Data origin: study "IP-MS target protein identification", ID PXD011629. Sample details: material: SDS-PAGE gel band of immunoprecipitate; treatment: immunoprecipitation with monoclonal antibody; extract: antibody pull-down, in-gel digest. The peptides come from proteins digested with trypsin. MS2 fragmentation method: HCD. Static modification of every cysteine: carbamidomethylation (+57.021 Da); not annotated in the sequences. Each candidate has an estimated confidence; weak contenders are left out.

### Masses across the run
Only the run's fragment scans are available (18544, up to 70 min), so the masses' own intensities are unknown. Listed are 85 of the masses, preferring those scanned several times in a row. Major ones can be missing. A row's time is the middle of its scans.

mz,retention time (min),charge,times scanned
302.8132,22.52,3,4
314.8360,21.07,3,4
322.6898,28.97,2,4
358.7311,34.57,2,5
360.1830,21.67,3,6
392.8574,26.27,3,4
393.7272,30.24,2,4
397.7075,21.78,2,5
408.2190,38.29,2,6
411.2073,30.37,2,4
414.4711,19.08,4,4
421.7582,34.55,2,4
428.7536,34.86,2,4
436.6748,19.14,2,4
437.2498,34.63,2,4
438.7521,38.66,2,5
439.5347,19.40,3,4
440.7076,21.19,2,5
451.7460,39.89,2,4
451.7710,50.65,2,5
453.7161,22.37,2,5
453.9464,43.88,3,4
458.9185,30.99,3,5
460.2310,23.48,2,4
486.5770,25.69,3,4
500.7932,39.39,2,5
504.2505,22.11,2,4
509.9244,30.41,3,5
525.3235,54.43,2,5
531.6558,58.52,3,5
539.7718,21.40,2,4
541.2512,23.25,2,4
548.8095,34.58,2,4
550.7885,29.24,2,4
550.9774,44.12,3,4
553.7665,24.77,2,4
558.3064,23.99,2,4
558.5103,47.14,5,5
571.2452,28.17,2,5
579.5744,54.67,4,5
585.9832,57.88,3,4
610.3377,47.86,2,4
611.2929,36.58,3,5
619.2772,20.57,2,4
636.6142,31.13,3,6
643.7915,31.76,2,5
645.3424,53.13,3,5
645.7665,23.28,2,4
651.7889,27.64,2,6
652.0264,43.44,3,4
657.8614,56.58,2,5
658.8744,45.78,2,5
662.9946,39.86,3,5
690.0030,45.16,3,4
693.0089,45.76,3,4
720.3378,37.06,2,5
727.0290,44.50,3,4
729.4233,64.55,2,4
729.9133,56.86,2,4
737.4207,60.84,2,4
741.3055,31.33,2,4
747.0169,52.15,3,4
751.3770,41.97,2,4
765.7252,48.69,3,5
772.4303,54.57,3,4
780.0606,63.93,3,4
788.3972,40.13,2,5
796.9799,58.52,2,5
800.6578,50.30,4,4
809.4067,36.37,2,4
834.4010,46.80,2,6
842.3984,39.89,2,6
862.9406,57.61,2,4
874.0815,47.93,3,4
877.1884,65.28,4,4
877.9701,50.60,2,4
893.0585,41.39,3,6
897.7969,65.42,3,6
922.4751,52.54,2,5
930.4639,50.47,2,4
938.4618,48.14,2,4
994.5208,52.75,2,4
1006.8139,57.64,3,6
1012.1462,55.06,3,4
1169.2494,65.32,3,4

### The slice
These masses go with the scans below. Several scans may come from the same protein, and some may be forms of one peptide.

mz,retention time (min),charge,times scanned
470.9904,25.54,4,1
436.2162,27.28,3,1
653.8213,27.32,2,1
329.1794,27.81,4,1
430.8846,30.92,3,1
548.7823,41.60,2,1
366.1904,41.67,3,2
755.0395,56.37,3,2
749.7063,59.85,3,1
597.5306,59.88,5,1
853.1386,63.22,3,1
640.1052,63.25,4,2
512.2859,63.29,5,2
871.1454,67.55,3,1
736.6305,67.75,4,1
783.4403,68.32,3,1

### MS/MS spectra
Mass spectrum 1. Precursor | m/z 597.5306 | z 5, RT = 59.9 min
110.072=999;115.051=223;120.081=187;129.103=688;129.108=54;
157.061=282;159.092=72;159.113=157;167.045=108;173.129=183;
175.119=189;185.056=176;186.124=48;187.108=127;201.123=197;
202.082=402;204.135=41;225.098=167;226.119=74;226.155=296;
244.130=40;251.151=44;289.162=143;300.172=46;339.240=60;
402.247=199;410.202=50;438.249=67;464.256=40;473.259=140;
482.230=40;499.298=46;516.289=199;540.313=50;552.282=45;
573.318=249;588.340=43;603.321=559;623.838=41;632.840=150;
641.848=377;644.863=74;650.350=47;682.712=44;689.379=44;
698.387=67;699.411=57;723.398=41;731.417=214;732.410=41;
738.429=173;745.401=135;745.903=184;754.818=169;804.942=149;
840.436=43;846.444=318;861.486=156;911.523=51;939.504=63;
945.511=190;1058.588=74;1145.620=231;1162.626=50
Peptide candidates:
#1 SNPKIWNVHSVLNVLHSLVDKSNINR | near certain
Peaks accounted for:
Imm-H 110.072
Imm-W 159.092
int. SV-CO 159.113
int. SL-CO 173.129
y1 175.119
b2-NH3 185.056
int. SV 187.108
int. SL 201.123
b2 202.082
int. HS 225.098
int. PK 226.155
int. DK 244.130
int. LH 251.151
y2 289.162
int. IW 300.172
int. PKI 339.240
y3 402.247
b4-NH3 410.202
y8-H2O^2 464.256
y8^2 473.259
y4 516.289
b5 540.313
y10^2 573.318
y5 603.321
y11-H2O^2 632.840
y11^2 641.848
y12-H2O^2 689.379
y12^2 698.387
y6 731.417
int. PKIWNV 738.429
b13^2 745.401
b13^2+i 745.903
y14^2 804.942
b7 840.436
y7 846.444
y15^2 861.486
b8 939.504
y8 945.511
y9 1058.588
y10 1145.620

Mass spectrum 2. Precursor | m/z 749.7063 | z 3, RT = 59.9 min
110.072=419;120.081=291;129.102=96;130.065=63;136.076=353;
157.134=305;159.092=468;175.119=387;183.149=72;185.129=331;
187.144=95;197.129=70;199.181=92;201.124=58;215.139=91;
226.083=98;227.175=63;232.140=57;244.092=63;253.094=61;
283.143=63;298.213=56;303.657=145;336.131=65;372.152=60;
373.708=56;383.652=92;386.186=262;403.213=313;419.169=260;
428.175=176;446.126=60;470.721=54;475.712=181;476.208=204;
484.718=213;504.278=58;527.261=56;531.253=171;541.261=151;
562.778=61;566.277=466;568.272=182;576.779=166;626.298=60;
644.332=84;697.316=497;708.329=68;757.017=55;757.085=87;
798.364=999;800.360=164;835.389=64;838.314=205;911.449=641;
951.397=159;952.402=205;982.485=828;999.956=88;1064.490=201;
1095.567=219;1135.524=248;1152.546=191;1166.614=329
Peptide candidates:
#1 QNEQM(+15.99)HALLAIALTMYPMR | near certain
Peaks accounted for:
Imm-H 110.072
Imm-Y 136.076
int. AL-CO 157.134
y1 175.119
int. AL 185.129
int. LT-CO 187.144
int. LT-H2O 197.129
int. LL-CO 199.181
int. LT 215.139
b2-NH3 226.083
int. LL 227.175
int. NE 244.092
int. ALL 298.213
b3 372.152
b6-H2O^2 383.652
y3-NH3 386.186
y3 403.213
b7-H2O^2 419.169
b7^2 428.175
b8-H2O^2 475.712
b8-NH3^2 476.208
b8^2 484.718
b9^2 541.261
y4 566.277
b10^2 576.779
y5 697.316
y6 798.364
b7-NH3 838.314
y7 911.449
b8-NH3 951.397
y8 982.485
b9-NH3 1064.490
y9 1095.567
b10-NH3 1135.524
b10 1152.546
y10 1166.614

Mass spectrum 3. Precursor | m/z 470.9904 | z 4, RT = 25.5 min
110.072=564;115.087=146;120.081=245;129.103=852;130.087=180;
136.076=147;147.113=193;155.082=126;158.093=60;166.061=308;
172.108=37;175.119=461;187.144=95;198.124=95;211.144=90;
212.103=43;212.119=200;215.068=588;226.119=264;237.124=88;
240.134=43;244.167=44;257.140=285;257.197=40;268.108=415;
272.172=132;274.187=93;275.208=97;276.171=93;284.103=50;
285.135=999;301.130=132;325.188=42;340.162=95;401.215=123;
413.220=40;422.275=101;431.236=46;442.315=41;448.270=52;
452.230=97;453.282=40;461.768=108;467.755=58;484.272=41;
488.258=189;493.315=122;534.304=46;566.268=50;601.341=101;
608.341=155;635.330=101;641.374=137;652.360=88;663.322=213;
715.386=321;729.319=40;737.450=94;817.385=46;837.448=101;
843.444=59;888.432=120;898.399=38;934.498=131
Peptide candidates:
#1 FHPDKNHAPGATDAFKK | near certain
Peaks accounted for:
Imm-H 110.072
Imm-F 120.081
y1-H2O 129.103
y1-NH3 130.087
y1 147.113
int. APG 226.119
a2 257.140
y2-H2O 257.197
y2 275.208
b2 285.135
y3 422.275
y9^2 467.755
y4 493.315
y5 608.341
int. PDKNHA 663.322
y8 837.448
y9 934.498

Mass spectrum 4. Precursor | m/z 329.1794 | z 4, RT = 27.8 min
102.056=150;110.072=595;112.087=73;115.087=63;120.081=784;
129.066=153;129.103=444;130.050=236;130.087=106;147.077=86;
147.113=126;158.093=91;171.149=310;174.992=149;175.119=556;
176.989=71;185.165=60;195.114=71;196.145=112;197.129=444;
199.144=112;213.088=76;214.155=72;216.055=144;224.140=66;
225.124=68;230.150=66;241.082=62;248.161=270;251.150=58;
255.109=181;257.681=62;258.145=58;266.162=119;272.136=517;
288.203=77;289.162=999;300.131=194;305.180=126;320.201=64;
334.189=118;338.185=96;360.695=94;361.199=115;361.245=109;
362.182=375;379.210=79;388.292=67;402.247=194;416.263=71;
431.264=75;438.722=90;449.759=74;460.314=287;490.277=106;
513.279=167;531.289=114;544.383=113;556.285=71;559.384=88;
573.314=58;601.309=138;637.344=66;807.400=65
Peptide candidates:
#1 QIHKFEELNR | near certain
Peaks accounted for:
Imm-E 102.056
Imm-H 110.072
Imm-R-NH3 112.087
Imm-F 120.081
y1-NH3 158.093
y1 175.119
a2 214.155
b2-H2O 224.140
b2-NH3 225.124
int. IH 251.150
int. HK 266.162
y2-NH3 272.136
y2 289.162
b3-H2O 361.199
b3-NH3 362.182
b3 379.210
y3 402.247
b4-NH3 490.277
b8^2 513.279
y4 531.289
b5-NH3 637.344
y6 807.400

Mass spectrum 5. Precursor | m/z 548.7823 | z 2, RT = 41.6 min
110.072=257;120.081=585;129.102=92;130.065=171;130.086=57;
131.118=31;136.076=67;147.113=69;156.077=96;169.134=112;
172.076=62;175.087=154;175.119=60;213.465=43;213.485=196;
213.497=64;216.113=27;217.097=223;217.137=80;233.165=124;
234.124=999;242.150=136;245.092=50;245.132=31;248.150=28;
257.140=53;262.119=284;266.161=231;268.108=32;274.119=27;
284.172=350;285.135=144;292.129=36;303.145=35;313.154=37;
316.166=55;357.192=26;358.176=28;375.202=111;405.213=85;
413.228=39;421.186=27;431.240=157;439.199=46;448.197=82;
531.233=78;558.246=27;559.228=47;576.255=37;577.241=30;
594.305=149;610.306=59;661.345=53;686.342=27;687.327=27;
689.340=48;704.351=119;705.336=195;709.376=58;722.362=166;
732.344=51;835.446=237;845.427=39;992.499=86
Peptide candidates:
#1 NFLQYFHK | toss-up
#2 NFIQYFHK | toss-up
The sequence fits with Ile and with Leu.
Peaks accounted for (best match):
Imm-H 110.072
Imm-F 120.081
y1-H2O 129.102
y1-NH3 130.086
Imm-Y 136.076
y1 147.113
a2 234.124
int. LQ 242.150
b2-NH3 245.092
int. FH-CO 257.140
b2 262.119
y2-H2O 266.161
y2 284.172
int. FH 285.135
int. QY 292.129
b3-H2O 357.192
b3-NH3 358.176
b3 375.202
int. LQY 405.213
y3-H2O 413.228
y3 431.240
int. QYF 439.199
int. YFH 448.197
int. QYFH 576.255
y4 594.305
y5-NH3 705.336
y5 722.362
y6 835.446

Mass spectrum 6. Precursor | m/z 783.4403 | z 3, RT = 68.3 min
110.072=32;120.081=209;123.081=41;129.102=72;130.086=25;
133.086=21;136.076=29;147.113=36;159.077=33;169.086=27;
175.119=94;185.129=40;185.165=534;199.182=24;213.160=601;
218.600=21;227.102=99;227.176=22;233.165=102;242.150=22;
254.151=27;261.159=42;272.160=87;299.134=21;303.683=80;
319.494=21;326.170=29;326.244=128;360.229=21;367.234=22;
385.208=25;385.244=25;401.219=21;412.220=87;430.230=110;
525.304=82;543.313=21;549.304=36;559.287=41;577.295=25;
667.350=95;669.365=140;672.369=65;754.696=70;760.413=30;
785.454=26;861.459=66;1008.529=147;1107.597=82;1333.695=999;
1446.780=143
Peptide candidates:
#1 IVLFGTSALIPEVFTYFFKR | very likely
Peaks accounted for:
Imm-F 120.081
Imm-Y 136.076
int. GT 159.077
y1 175.119
int. AL 185.129
a2 185.165
int. LI-CO 199.182
b2 213.160
int. PE 227.102
int. LI 227.176
int. LF-CO 233.165
int. SAL-H2O 254.151
int. LF 261.159
int. SAL 272.160
int. PEV 326.170
b3 326.244
int. VLF 360.229
int. SALI 385.244
y10^2 667.350
y5 760.413
y6 861.459
y7 1008.529
y8 1107.597
y10 1333.695
y11 1446.780

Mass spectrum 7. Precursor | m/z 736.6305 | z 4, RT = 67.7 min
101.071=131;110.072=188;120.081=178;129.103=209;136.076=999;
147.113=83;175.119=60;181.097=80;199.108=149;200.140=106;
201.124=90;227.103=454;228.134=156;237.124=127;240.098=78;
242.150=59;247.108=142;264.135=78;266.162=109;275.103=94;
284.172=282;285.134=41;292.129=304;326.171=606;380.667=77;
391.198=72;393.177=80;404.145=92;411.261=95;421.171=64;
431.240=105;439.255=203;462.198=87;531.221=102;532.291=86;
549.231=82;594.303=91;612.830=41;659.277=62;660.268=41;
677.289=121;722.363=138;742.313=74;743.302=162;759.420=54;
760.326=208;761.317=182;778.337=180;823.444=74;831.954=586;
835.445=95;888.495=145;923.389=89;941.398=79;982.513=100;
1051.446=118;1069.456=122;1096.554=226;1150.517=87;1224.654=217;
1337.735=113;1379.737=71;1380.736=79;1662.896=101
Peptide candidates:
#1 QYEQQTYQVIPEVIKNFIQYFHK | near certain
Peaks accounted for:
a1 101.071
Imm-H 110.072
Imm-F 120.081
y1-H2O 129.103
Imm-Y 136.076
y1 147.113
int. PE-CO 199.108
int. QV-CO 200.140
int. PE 227.103
int. QV 228.134
int. IQ 242.150
a2 264.135
y2-H2O 266.162
b2-NH3 275.103
y2 284.172
int. FH 285.134
b2 292.129
int. PEV 326.171
int. YQV 391.198
a3 393.177
b3-NH3 404.145
b3 421.171
y3 431.240
int. VIPE 439.255
b4-H2O 531.221
b4 549.231
y4 594.303
y9^2 612.830
b5-H2O 659.277
b5-NH3 660.268
b5 677.289
y5 722.363
b6-H2O 760.326
b6-NH3 761.317
b6 778.337
y13-NH3^2 823.444
y13^2 831.954
y6 835.445
y14^2 888.495
b7-H2O 923.389
b7 941.398
y7 982.513
b8-H2O 1051.446
b8 1069.456
y8 1096.554
b9-H2O 1150.517
y9 1224.654
y10 1337.735
y13 1662.896

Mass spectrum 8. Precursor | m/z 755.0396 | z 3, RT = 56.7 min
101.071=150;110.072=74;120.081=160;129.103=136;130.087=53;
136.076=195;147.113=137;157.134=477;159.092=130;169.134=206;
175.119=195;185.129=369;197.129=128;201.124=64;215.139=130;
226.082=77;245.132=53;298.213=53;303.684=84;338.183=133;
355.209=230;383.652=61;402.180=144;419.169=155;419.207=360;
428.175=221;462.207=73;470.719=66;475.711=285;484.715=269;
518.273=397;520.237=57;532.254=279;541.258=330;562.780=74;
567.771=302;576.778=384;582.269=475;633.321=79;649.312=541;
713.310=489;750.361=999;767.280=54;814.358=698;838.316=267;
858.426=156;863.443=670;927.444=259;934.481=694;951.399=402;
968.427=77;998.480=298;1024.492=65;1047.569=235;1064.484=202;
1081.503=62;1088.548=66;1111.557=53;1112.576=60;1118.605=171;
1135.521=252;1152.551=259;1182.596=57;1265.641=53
Compared with scan 2, this peptide measures about 16.00 Da heavier. The peaks in common include scan 2's b7^2, b8^2, b9^2, b10, b10^2 and y1. Moved by the same mass: that scan's y3 to 419.207, y4 to 582.269, y5 to 713.310, y6 to 814.358, y7 to 927.444.
Peptide candidates:
#1 QNEQM(+15.99)HALLAIALTMYPM(+15.99)R | near certain
Peaks accounted for:
a1 101.071
Imm-H 110.072
Imm-Y 136.076
int. AL-CO 157.134
y1 175.119
int. AL 185.129
int. LT-H2O 197.129
int. LT 215.139
b2-NH3 226.082
int. ALL 298.213
y3-CH4SO 355.209
b6-H2O^2 383.652
y3-NH3 402.180
b7-H2O^2 419.169
y3 419.207
b7^2 428.175
b8-H2O^2 475.711
b8^2 484.715
y4-CH4SO 518.273
b9-H2O^2 532.254
b9^2 541.258
b10-H2O^2 567.771
b10^2 576.778
y4 582.269
b11^2 633.321
y5-CH4SO 649.312
y5 713.310
y6-CH4SO 750.361
b6-NH3 767.280
y6 814.358
b7-NH3 838.316
y7-CH4SO 863.443
y7 927.444
y8-CH4SO 934.481
b8-NH3 951.399
b8 968.427
y8 998.480
y9-CH4SO 1047.569
b9-NH3 1064.484
b9 1081.503
b10-CH4SO 1088.548
y9 1111.557
y10-CH4SO 1118.605
b10-NH3 1135.521
b10 1152.551
y10 1182.596
b11 1265.641

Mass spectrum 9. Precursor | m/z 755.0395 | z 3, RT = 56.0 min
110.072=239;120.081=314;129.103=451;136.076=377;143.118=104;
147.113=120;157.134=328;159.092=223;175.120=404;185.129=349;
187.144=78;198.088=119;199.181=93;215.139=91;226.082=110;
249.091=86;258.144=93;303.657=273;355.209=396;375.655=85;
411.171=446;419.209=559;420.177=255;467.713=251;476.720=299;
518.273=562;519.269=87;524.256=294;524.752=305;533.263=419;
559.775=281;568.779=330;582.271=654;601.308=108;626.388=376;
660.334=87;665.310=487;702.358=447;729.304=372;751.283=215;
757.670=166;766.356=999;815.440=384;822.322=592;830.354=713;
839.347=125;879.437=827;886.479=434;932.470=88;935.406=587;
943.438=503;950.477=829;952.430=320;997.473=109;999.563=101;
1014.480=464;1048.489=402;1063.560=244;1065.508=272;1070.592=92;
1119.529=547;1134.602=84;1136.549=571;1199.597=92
The same precursor as scan 8. A modification may sit on another residue here, which would move the fragments between the two sites. Shared peaks include scan 8's y1, y3 and y4.
Peptide candidates:
#1 QNEQMHALLAIALTM(+15.99)YPM(+15.99)R | near certain
Peaks accounted for:
Imm-H 110.072
Imm-Y 136.076
int. AL-CO 157.134
y1 175.120
int. AL 185.129
int. LT-CO 187.144
int. LT 215.139
b2-NH3 226.082
int. TM(+15.99) 249.091
y3-CH4SO 355.209
b6-H2O^2 375.655
b7-H2O^2 411.171
y3 419.209
b7^2 420.177
b8-H2O^2 467.713
b8^2 476.720
y4-CH4SO 518.273
b9-H2O^2 524.256
b9-NH3^2 524.752
b9^2 533.263
b10-H2O^2 559.775
b10^2 568.779
y4 582.271
y5-CH4SO 665.310
y5 729.304
b6-NH3 751.283
y6-CH4SO 766.356
b7-NH3 822.322
y6 830.354
b7 839.347
y7-CH4SO 879.437
b8-NH3 935.406
y7 943.438
y8-CH4SO 950.477
b8 952.430
y8 1014.480
b9-NH3 1048.489
y9-CH4SO 1063.560
b9 1065.508
b10-NH3 1119.529
y10-CH4SO 1134.602
b10 1136.549

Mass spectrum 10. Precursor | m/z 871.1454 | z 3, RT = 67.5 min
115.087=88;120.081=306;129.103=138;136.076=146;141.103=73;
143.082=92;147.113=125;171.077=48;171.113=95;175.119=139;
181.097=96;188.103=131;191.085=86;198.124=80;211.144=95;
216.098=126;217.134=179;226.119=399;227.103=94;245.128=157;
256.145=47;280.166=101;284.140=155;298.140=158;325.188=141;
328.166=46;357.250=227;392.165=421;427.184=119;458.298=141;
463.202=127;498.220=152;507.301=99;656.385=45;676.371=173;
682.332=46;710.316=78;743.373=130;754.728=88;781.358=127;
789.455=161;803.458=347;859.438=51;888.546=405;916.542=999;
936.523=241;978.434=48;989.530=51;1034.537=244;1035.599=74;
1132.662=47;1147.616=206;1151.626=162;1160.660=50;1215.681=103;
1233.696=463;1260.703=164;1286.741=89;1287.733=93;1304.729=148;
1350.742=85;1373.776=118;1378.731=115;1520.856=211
Peptide candidates:
#1 LFRPAAFLPFM(+15.99)APTVFLSMTPLK | near certain
Peaks accounted for:
Imm-F 120.081
y1-H2O 129.103
y1 147.113
y3 357.250
int. PFM(+15.99) 392.165
y4 458.298
int. PFM(+15.99)A 463.202
b9^2 507.301
b6 656.385
y6 676.371
y7 789.455
b7 803.458
a8 888.546
b8 916.542
y8 936.523
y9 1035.599
a10 1132.662
b10 1160.660
y11-H2O 1215.681
y11 1233.696
y12 1304.729
a12 1350.742
b12 1378.731

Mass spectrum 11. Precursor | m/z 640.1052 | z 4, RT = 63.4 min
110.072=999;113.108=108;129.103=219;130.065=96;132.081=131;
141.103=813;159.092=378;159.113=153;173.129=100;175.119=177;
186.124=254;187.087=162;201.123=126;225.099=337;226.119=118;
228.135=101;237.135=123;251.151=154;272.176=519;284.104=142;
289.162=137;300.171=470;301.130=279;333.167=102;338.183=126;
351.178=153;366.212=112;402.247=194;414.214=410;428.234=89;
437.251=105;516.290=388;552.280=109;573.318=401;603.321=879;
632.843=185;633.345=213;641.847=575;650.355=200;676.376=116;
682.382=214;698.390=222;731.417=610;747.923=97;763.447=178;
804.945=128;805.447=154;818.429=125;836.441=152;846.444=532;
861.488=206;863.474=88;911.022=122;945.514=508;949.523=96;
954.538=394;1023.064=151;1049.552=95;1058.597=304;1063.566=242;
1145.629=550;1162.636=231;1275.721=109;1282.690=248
Against scan 1, this peptide measures about 426.22 Da lighter. The peaks in common include scan 1's y8, y9, y10, y10^2, y11^2, y12^2, y14^2 and y15^2. Shifted by that mass: that scan's b7 to 414.214 (b3 here).
Peptide candidates:
#1 IWNVHSVLNVLHSLVDKSNINR | near certain
Peaks accounted for:
Imm-H 110.072
Imm-W 159.092
int. SL-CO 173.129
y1 175.119
int. SL 201.123
int. HS 225.099
int. LN 228.135
int. VH 237.135
int. LH 251.151
a2 272.176
y2 289.162
b2 300.171
int. WN 301.130
int. LHS 338.183
int. NVH 351.178
y6^2 366.212
y3 402.247
b3 414.214
y11^3 428.234
int. HSVL 437.251
y4 516.290
y10^2 573.318
y5 603.321
y11-H2O^2 632.843
y11-H2O^2+i 633.345
y11^2 641.847
y18^3 682.382
y12^2 698.390
y6 731.417
y13^2 747.923
y14^2 804.945
y14^2+i 805.447
b7-H2O 818.429
b7 836.441
y7 846.444
y15^2 861.488
y16^2 911.022
y8 945.514
b8 949.523
y17^2 954.538
y18^2 1023.064
y9 1058.597
b9 1063.566
y10 1145.629
b10 1162.636
b11 1275.721
y11 1282.690

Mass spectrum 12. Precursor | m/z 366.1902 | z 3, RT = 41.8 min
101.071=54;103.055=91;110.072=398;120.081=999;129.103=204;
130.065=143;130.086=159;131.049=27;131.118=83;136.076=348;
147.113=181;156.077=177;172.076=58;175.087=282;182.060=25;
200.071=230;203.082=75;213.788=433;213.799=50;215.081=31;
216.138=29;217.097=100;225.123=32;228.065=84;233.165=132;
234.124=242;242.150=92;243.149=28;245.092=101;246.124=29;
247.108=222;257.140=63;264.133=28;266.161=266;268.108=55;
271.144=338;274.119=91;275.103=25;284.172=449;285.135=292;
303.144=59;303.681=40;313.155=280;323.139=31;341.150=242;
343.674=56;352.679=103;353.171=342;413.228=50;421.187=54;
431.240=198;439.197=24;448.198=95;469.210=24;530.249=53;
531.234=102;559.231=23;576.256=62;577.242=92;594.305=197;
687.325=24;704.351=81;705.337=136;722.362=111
Peptide candidates:
#1 NFLQYFHK | toss-up
#2 NFIQYFHK | toss-up
The sequence fits with Ile and with Leu.
Peaks accounted for (best match):
Imm-Q 101.071
Imm-H 110.072
Imm-F 120.081
y1-H2O 129.103
y1-NH3 130.086
Imm-Y 136.076
y1 147.113
a2 234.124
int. LQ 242.150
b2-NH3 245.092
int. FH-CO 257.140
y2-H2O 266.161
y2 284.172
int. FH 285.135
y5-NH3^2 353.171
y3-H2O 413.228
y3 431.240
int. QYF 439.197
int. YFH 448.198
int. QYFH 576.256
y4 594.305
y5-NH3 705.337
y5 722.362

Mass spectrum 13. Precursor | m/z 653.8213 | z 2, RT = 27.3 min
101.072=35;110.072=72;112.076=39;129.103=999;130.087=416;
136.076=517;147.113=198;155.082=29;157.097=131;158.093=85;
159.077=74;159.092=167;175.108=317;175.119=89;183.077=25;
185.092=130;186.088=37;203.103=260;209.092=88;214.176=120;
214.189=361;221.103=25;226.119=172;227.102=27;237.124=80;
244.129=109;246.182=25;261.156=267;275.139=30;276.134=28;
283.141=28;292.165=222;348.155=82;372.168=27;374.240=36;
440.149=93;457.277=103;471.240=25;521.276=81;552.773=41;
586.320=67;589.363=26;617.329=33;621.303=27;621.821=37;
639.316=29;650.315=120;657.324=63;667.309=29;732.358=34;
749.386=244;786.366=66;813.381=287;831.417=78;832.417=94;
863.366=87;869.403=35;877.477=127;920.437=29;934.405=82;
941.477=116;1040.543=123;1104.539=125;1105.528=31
Peptide candidates:
#1 TTYKYEM(+15.99)INK | near certain
Peaks accounted for:
y1-H2O 129.103
y1-NH3 130.087
Imm-Y 136.076
y1 147.113
a2 175.108
b2-H2O 185.092
b2 203.103
y2-NH3 244.129
y2 261.156
int. YK 292.165
b3-H2O 348.155
y3 374.240
int. YEM(+15.99) 440.149
y4-CH4SO 457.277
y7^2 471.240
y4 521.276
y8^2 552.773
y5-CH4SO 586.320
prec-CH4SO^2 621.821
b5-H2O 639.316
y5 650.315
b5 657.324
y6-CH4SO 749.386
b6 786.366
y6 813.381
b7-CH4SO 869.403
y7-CH4SO 877.477
y7 941.477
y8-CH4SO 1040.543
y8 1104.539

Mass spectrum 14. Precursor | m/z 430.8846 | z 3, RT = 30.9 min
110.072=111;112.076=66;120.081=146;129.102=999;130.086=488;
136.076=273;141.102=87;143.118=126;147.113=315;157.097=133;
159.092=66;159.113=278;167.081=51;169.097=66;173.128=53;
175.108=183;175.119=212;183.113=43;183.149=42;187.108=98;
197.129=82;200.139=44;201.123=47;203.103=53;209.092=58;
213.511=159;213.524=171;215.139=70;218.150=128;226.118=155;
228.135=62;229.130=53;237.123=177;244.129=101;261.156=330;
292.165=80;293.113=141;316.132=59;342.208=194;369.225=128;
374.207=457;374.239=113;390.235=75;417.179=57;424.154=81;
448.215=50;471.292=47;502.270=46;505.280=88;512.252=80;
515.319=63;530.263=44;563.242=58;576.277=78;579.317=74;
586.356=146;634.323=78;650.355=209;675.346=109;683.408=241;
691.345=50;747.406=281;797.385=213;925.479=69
Against scan 13, this peptide measures about 16.00 Da lighter. Shared peaks include that scan's b2, y1, y2 and y3. Shifted by that mass: that scan's y4 to 505.280, y5 to 634.323, y6 to 797.385, y7 to 925.479.
Peptide candidates:
#1 TTYKYEMINK | near certain
Peaks accounted for:
y1-H2O 129.102
y1-NH3 130.086
Imm-Y 136.076
y1 147.113
a2 175.108
b2 203.103
y2-NH3 244.129
y2 261.156
y3 374.239
int. YEM 424.154
y4 505.280
y5 634.323
y6 797.385
y7 925.479
Probably co-isolated: IPAM(+15.99)TIAK (2+), giving y2 218.150, b5 530.263, y5 579.317, y6 650.355, y7 747.406

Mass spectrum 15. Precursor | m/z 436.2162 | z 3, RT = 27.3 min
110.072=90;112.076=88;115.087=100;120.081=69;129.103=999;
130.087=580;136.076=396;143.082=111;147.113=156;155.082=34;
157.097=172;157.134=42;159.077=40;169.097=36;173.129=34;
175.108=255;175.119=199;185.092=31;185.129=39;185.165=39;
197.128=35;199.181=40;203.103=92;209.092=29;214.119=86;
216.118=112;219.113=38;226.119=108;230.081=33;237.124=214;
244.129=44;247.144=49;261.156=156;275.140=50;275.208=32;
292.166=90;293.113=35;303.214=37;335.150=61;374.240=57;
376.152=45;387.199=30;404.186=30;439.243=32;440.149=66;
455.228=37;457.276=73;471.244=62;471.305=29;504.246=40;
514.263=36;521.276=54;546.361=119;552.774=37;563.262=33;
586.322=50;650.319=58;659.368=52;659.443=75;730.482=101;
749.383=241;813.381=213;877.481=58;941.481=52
Same neutral mass as scan 13, in a different charge state and at about the same time. Shared peaks include scan 13's y2, y3, y4, y5, y6, y7, y7^2 and y8^2.
Peptide candidates:
#1 TTYKYEM(+15.99)INK | near certain
Peaks accounted for:
y1-H2O 129.103
y1-NH3 130.087
Imm-Y 136.076
y1 147.113
a2 175.108
b2-H2O 185.092
b2 203.103
y2-NH3 244.129
y2 261.156
y3 374.240
y7-CH4SO^2 439.243
int. YEM(+15.99) 440.149
int. YKY 455.228
y4-CH4SO 457.276
y7^2 471.244
y4-NH3 504.246
y4 521.276
y8^2 552.774
y5-CH4SO 586.322
y5 650.319
y6-CH4SO 749.383
y6 813.381
y7-CH4SO 877.481
y7 941.481

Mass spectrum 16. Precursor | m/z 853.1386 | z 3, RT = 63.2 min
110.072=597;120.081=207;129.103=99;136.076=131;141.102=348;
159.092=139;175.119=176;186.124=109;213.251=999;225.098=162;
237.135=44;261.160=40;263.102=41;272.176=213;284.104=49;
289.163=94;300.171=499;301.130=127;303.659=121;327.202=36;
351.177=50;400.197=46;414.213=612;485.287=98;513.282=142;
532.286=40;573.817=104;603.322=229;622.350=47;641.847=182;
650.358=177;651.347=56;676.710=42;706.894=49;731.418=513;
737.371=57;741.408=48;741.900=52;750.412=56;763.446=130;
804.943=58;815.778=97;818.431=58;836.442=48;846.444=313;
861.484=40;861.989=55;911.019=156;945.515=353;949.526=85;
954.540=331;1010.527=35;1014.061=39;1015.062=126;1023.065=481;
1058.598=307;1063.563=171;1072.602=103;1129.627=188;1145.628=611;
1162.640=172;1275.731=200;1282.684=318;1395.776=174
Same neutral mass as scan 11, in a different charge state and at about the same time. Recurring here: scan 11's y10, y11, y11^2, y14^2, y15^2, y16^2, y17^2 and y18^2.
Peptide candidates:
#1 IWNVHSVLNVLHSLVDKSNINR | near certain
Peaks accounted for:
Imm-H 110.072
Imm-W 159.092
y1 175.119
int. HS 225.098
int. VH 237.135
a2 272.176
y2 289.163
b2 300.171
int. WN 301.130
int. VLN 327.202
int. NVH 351.177
int. WNV 400.197
b3 414.213
a4 485.287
b4 513.282
b9^2 532.286
y5 603.322
y11^2 641.847
b12^2 706.894
y6 731.418
b6 737.371
b13-H2O^2 741.408
b13-NH3^2 741.900
b13^2 750.412
y14^2 804.943
b7-H2O 818.431
b7 836.442
y7 846.444
y15^2 861.484
y15^2+i 861.989
y16^2 911.019
y8 945.515
b8 949.526
y17^2 954.540
y18-H2O^2 1014.061
y18^2 1023.065
y9 1058.598
b9 1063.563
y19^2 1072.602
y20^2 1129.627
y10 1145.628
b10 1162.640
b11 1275.731
y11 1282.684
y12 1395.776

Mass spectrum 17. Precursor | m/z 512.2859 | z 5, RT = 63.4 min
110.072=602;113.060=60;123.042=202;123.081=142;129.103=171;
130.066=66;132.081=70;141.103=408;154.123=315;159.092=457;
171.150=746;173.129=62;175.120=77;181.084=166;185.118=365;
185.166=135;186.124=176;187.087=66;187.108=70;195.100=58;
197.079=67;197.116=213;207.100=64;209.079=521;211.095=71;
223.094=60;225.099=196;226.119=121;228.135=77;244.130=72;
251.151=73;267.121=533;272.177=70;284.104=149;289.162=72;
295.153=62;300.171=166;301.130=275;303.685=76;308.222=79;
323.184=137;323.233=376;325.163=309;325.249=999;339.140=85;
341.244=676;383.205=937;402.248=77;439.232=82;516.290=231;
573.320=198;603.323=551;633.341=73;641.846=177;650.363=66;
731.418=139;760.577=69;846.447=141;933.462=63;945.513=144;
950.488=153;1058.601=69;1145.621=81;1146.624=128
The same neutral mass as scan 16, in a different charge state and at about the same time. Shared peaks include that scan's y2, y5, y6, y7, y8, y9, y10 and y11^2.
Peptide candidates:
#1 IWNVHSVLNVLHSLVDKSNINR | near certain
Peaks accounted for:
Imm-H 110.072
Imm-W 159.092
y1 175.120
a2 272.177
y2 289.162
b2 300.171
y3 402.248
y4 516.290
y10^2 573.320
y5 603.323
y11-NH3^2 633.341
y11^2 641.846
y6 731.418
y7 846.447
y8 945.513
y9 1058.601
y10 1145.621

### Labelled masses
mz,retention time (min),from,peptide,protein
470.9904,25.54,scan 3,FHPDKNHAPGATDAFKK,DNAJB14
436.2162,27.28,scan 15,TTYKYEM(+15.99)INK,EIF3L
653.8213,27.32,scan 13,TTYKYEM(+15.99)INK,EIF3L
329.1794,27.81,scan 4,QIHKFEELNR,EIF3L
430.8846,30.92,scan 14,TTYKYEMINK,EIF3L
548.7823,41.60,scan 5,NFLQYFHK (I or L uncertain),EIF3L
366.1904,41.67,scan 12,NFLQYFHK (I or L uncertain),EIF3L
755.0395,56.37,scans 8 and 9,QNEQMHALLAIALTM(+15.99)YPM(+15.99)R,EIF3L
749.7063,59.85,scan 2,QNEQM(+15.99)HALLAIALTMYPMR,EIF3L
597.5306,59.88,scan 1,SNPKIWNVHSVLNVLHSLVDKSNINR,EIF3L
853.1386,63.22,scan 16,IWNVHSVLNVLHSLVDKSNINR,EIF3L
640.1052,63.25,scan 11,IWNVHSVLNVLHSLVDKSNINR,EIF3L
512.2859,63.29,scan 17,IWNVHSVLNVLHSLVDKSNINR,EIF3L
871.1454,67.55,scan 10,LFRPAAFLPFM(+15.99)APTVFLSMTPLK,SFXN4
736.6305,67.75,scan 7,QYEQQTYQVIPEVIKNFIQYFHK,EIF3L
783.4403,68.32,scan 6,IVLFGTSALIPEVFTYFFKR,SFXN4

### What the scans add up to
- Scans 1, 2, 4, 5, 7, 8, 9, 11, 12, 13, 14, 15, 16 and 17: 7 peptides of Eukaryotic translation initiation factor 3 subunit L (EIF3L, Q9Y262, Homo sapiens). These scans cover residues 39-61, 217-242, 353-381 and 546-555 of its 564 residues.
- Scans 6 and 10: 2 peptides of Sideroflexin-4 (SFXN4, Q6P4A7, Homo sapiens). These scans cover residues 107-129 and 254-273 of its 337 residues.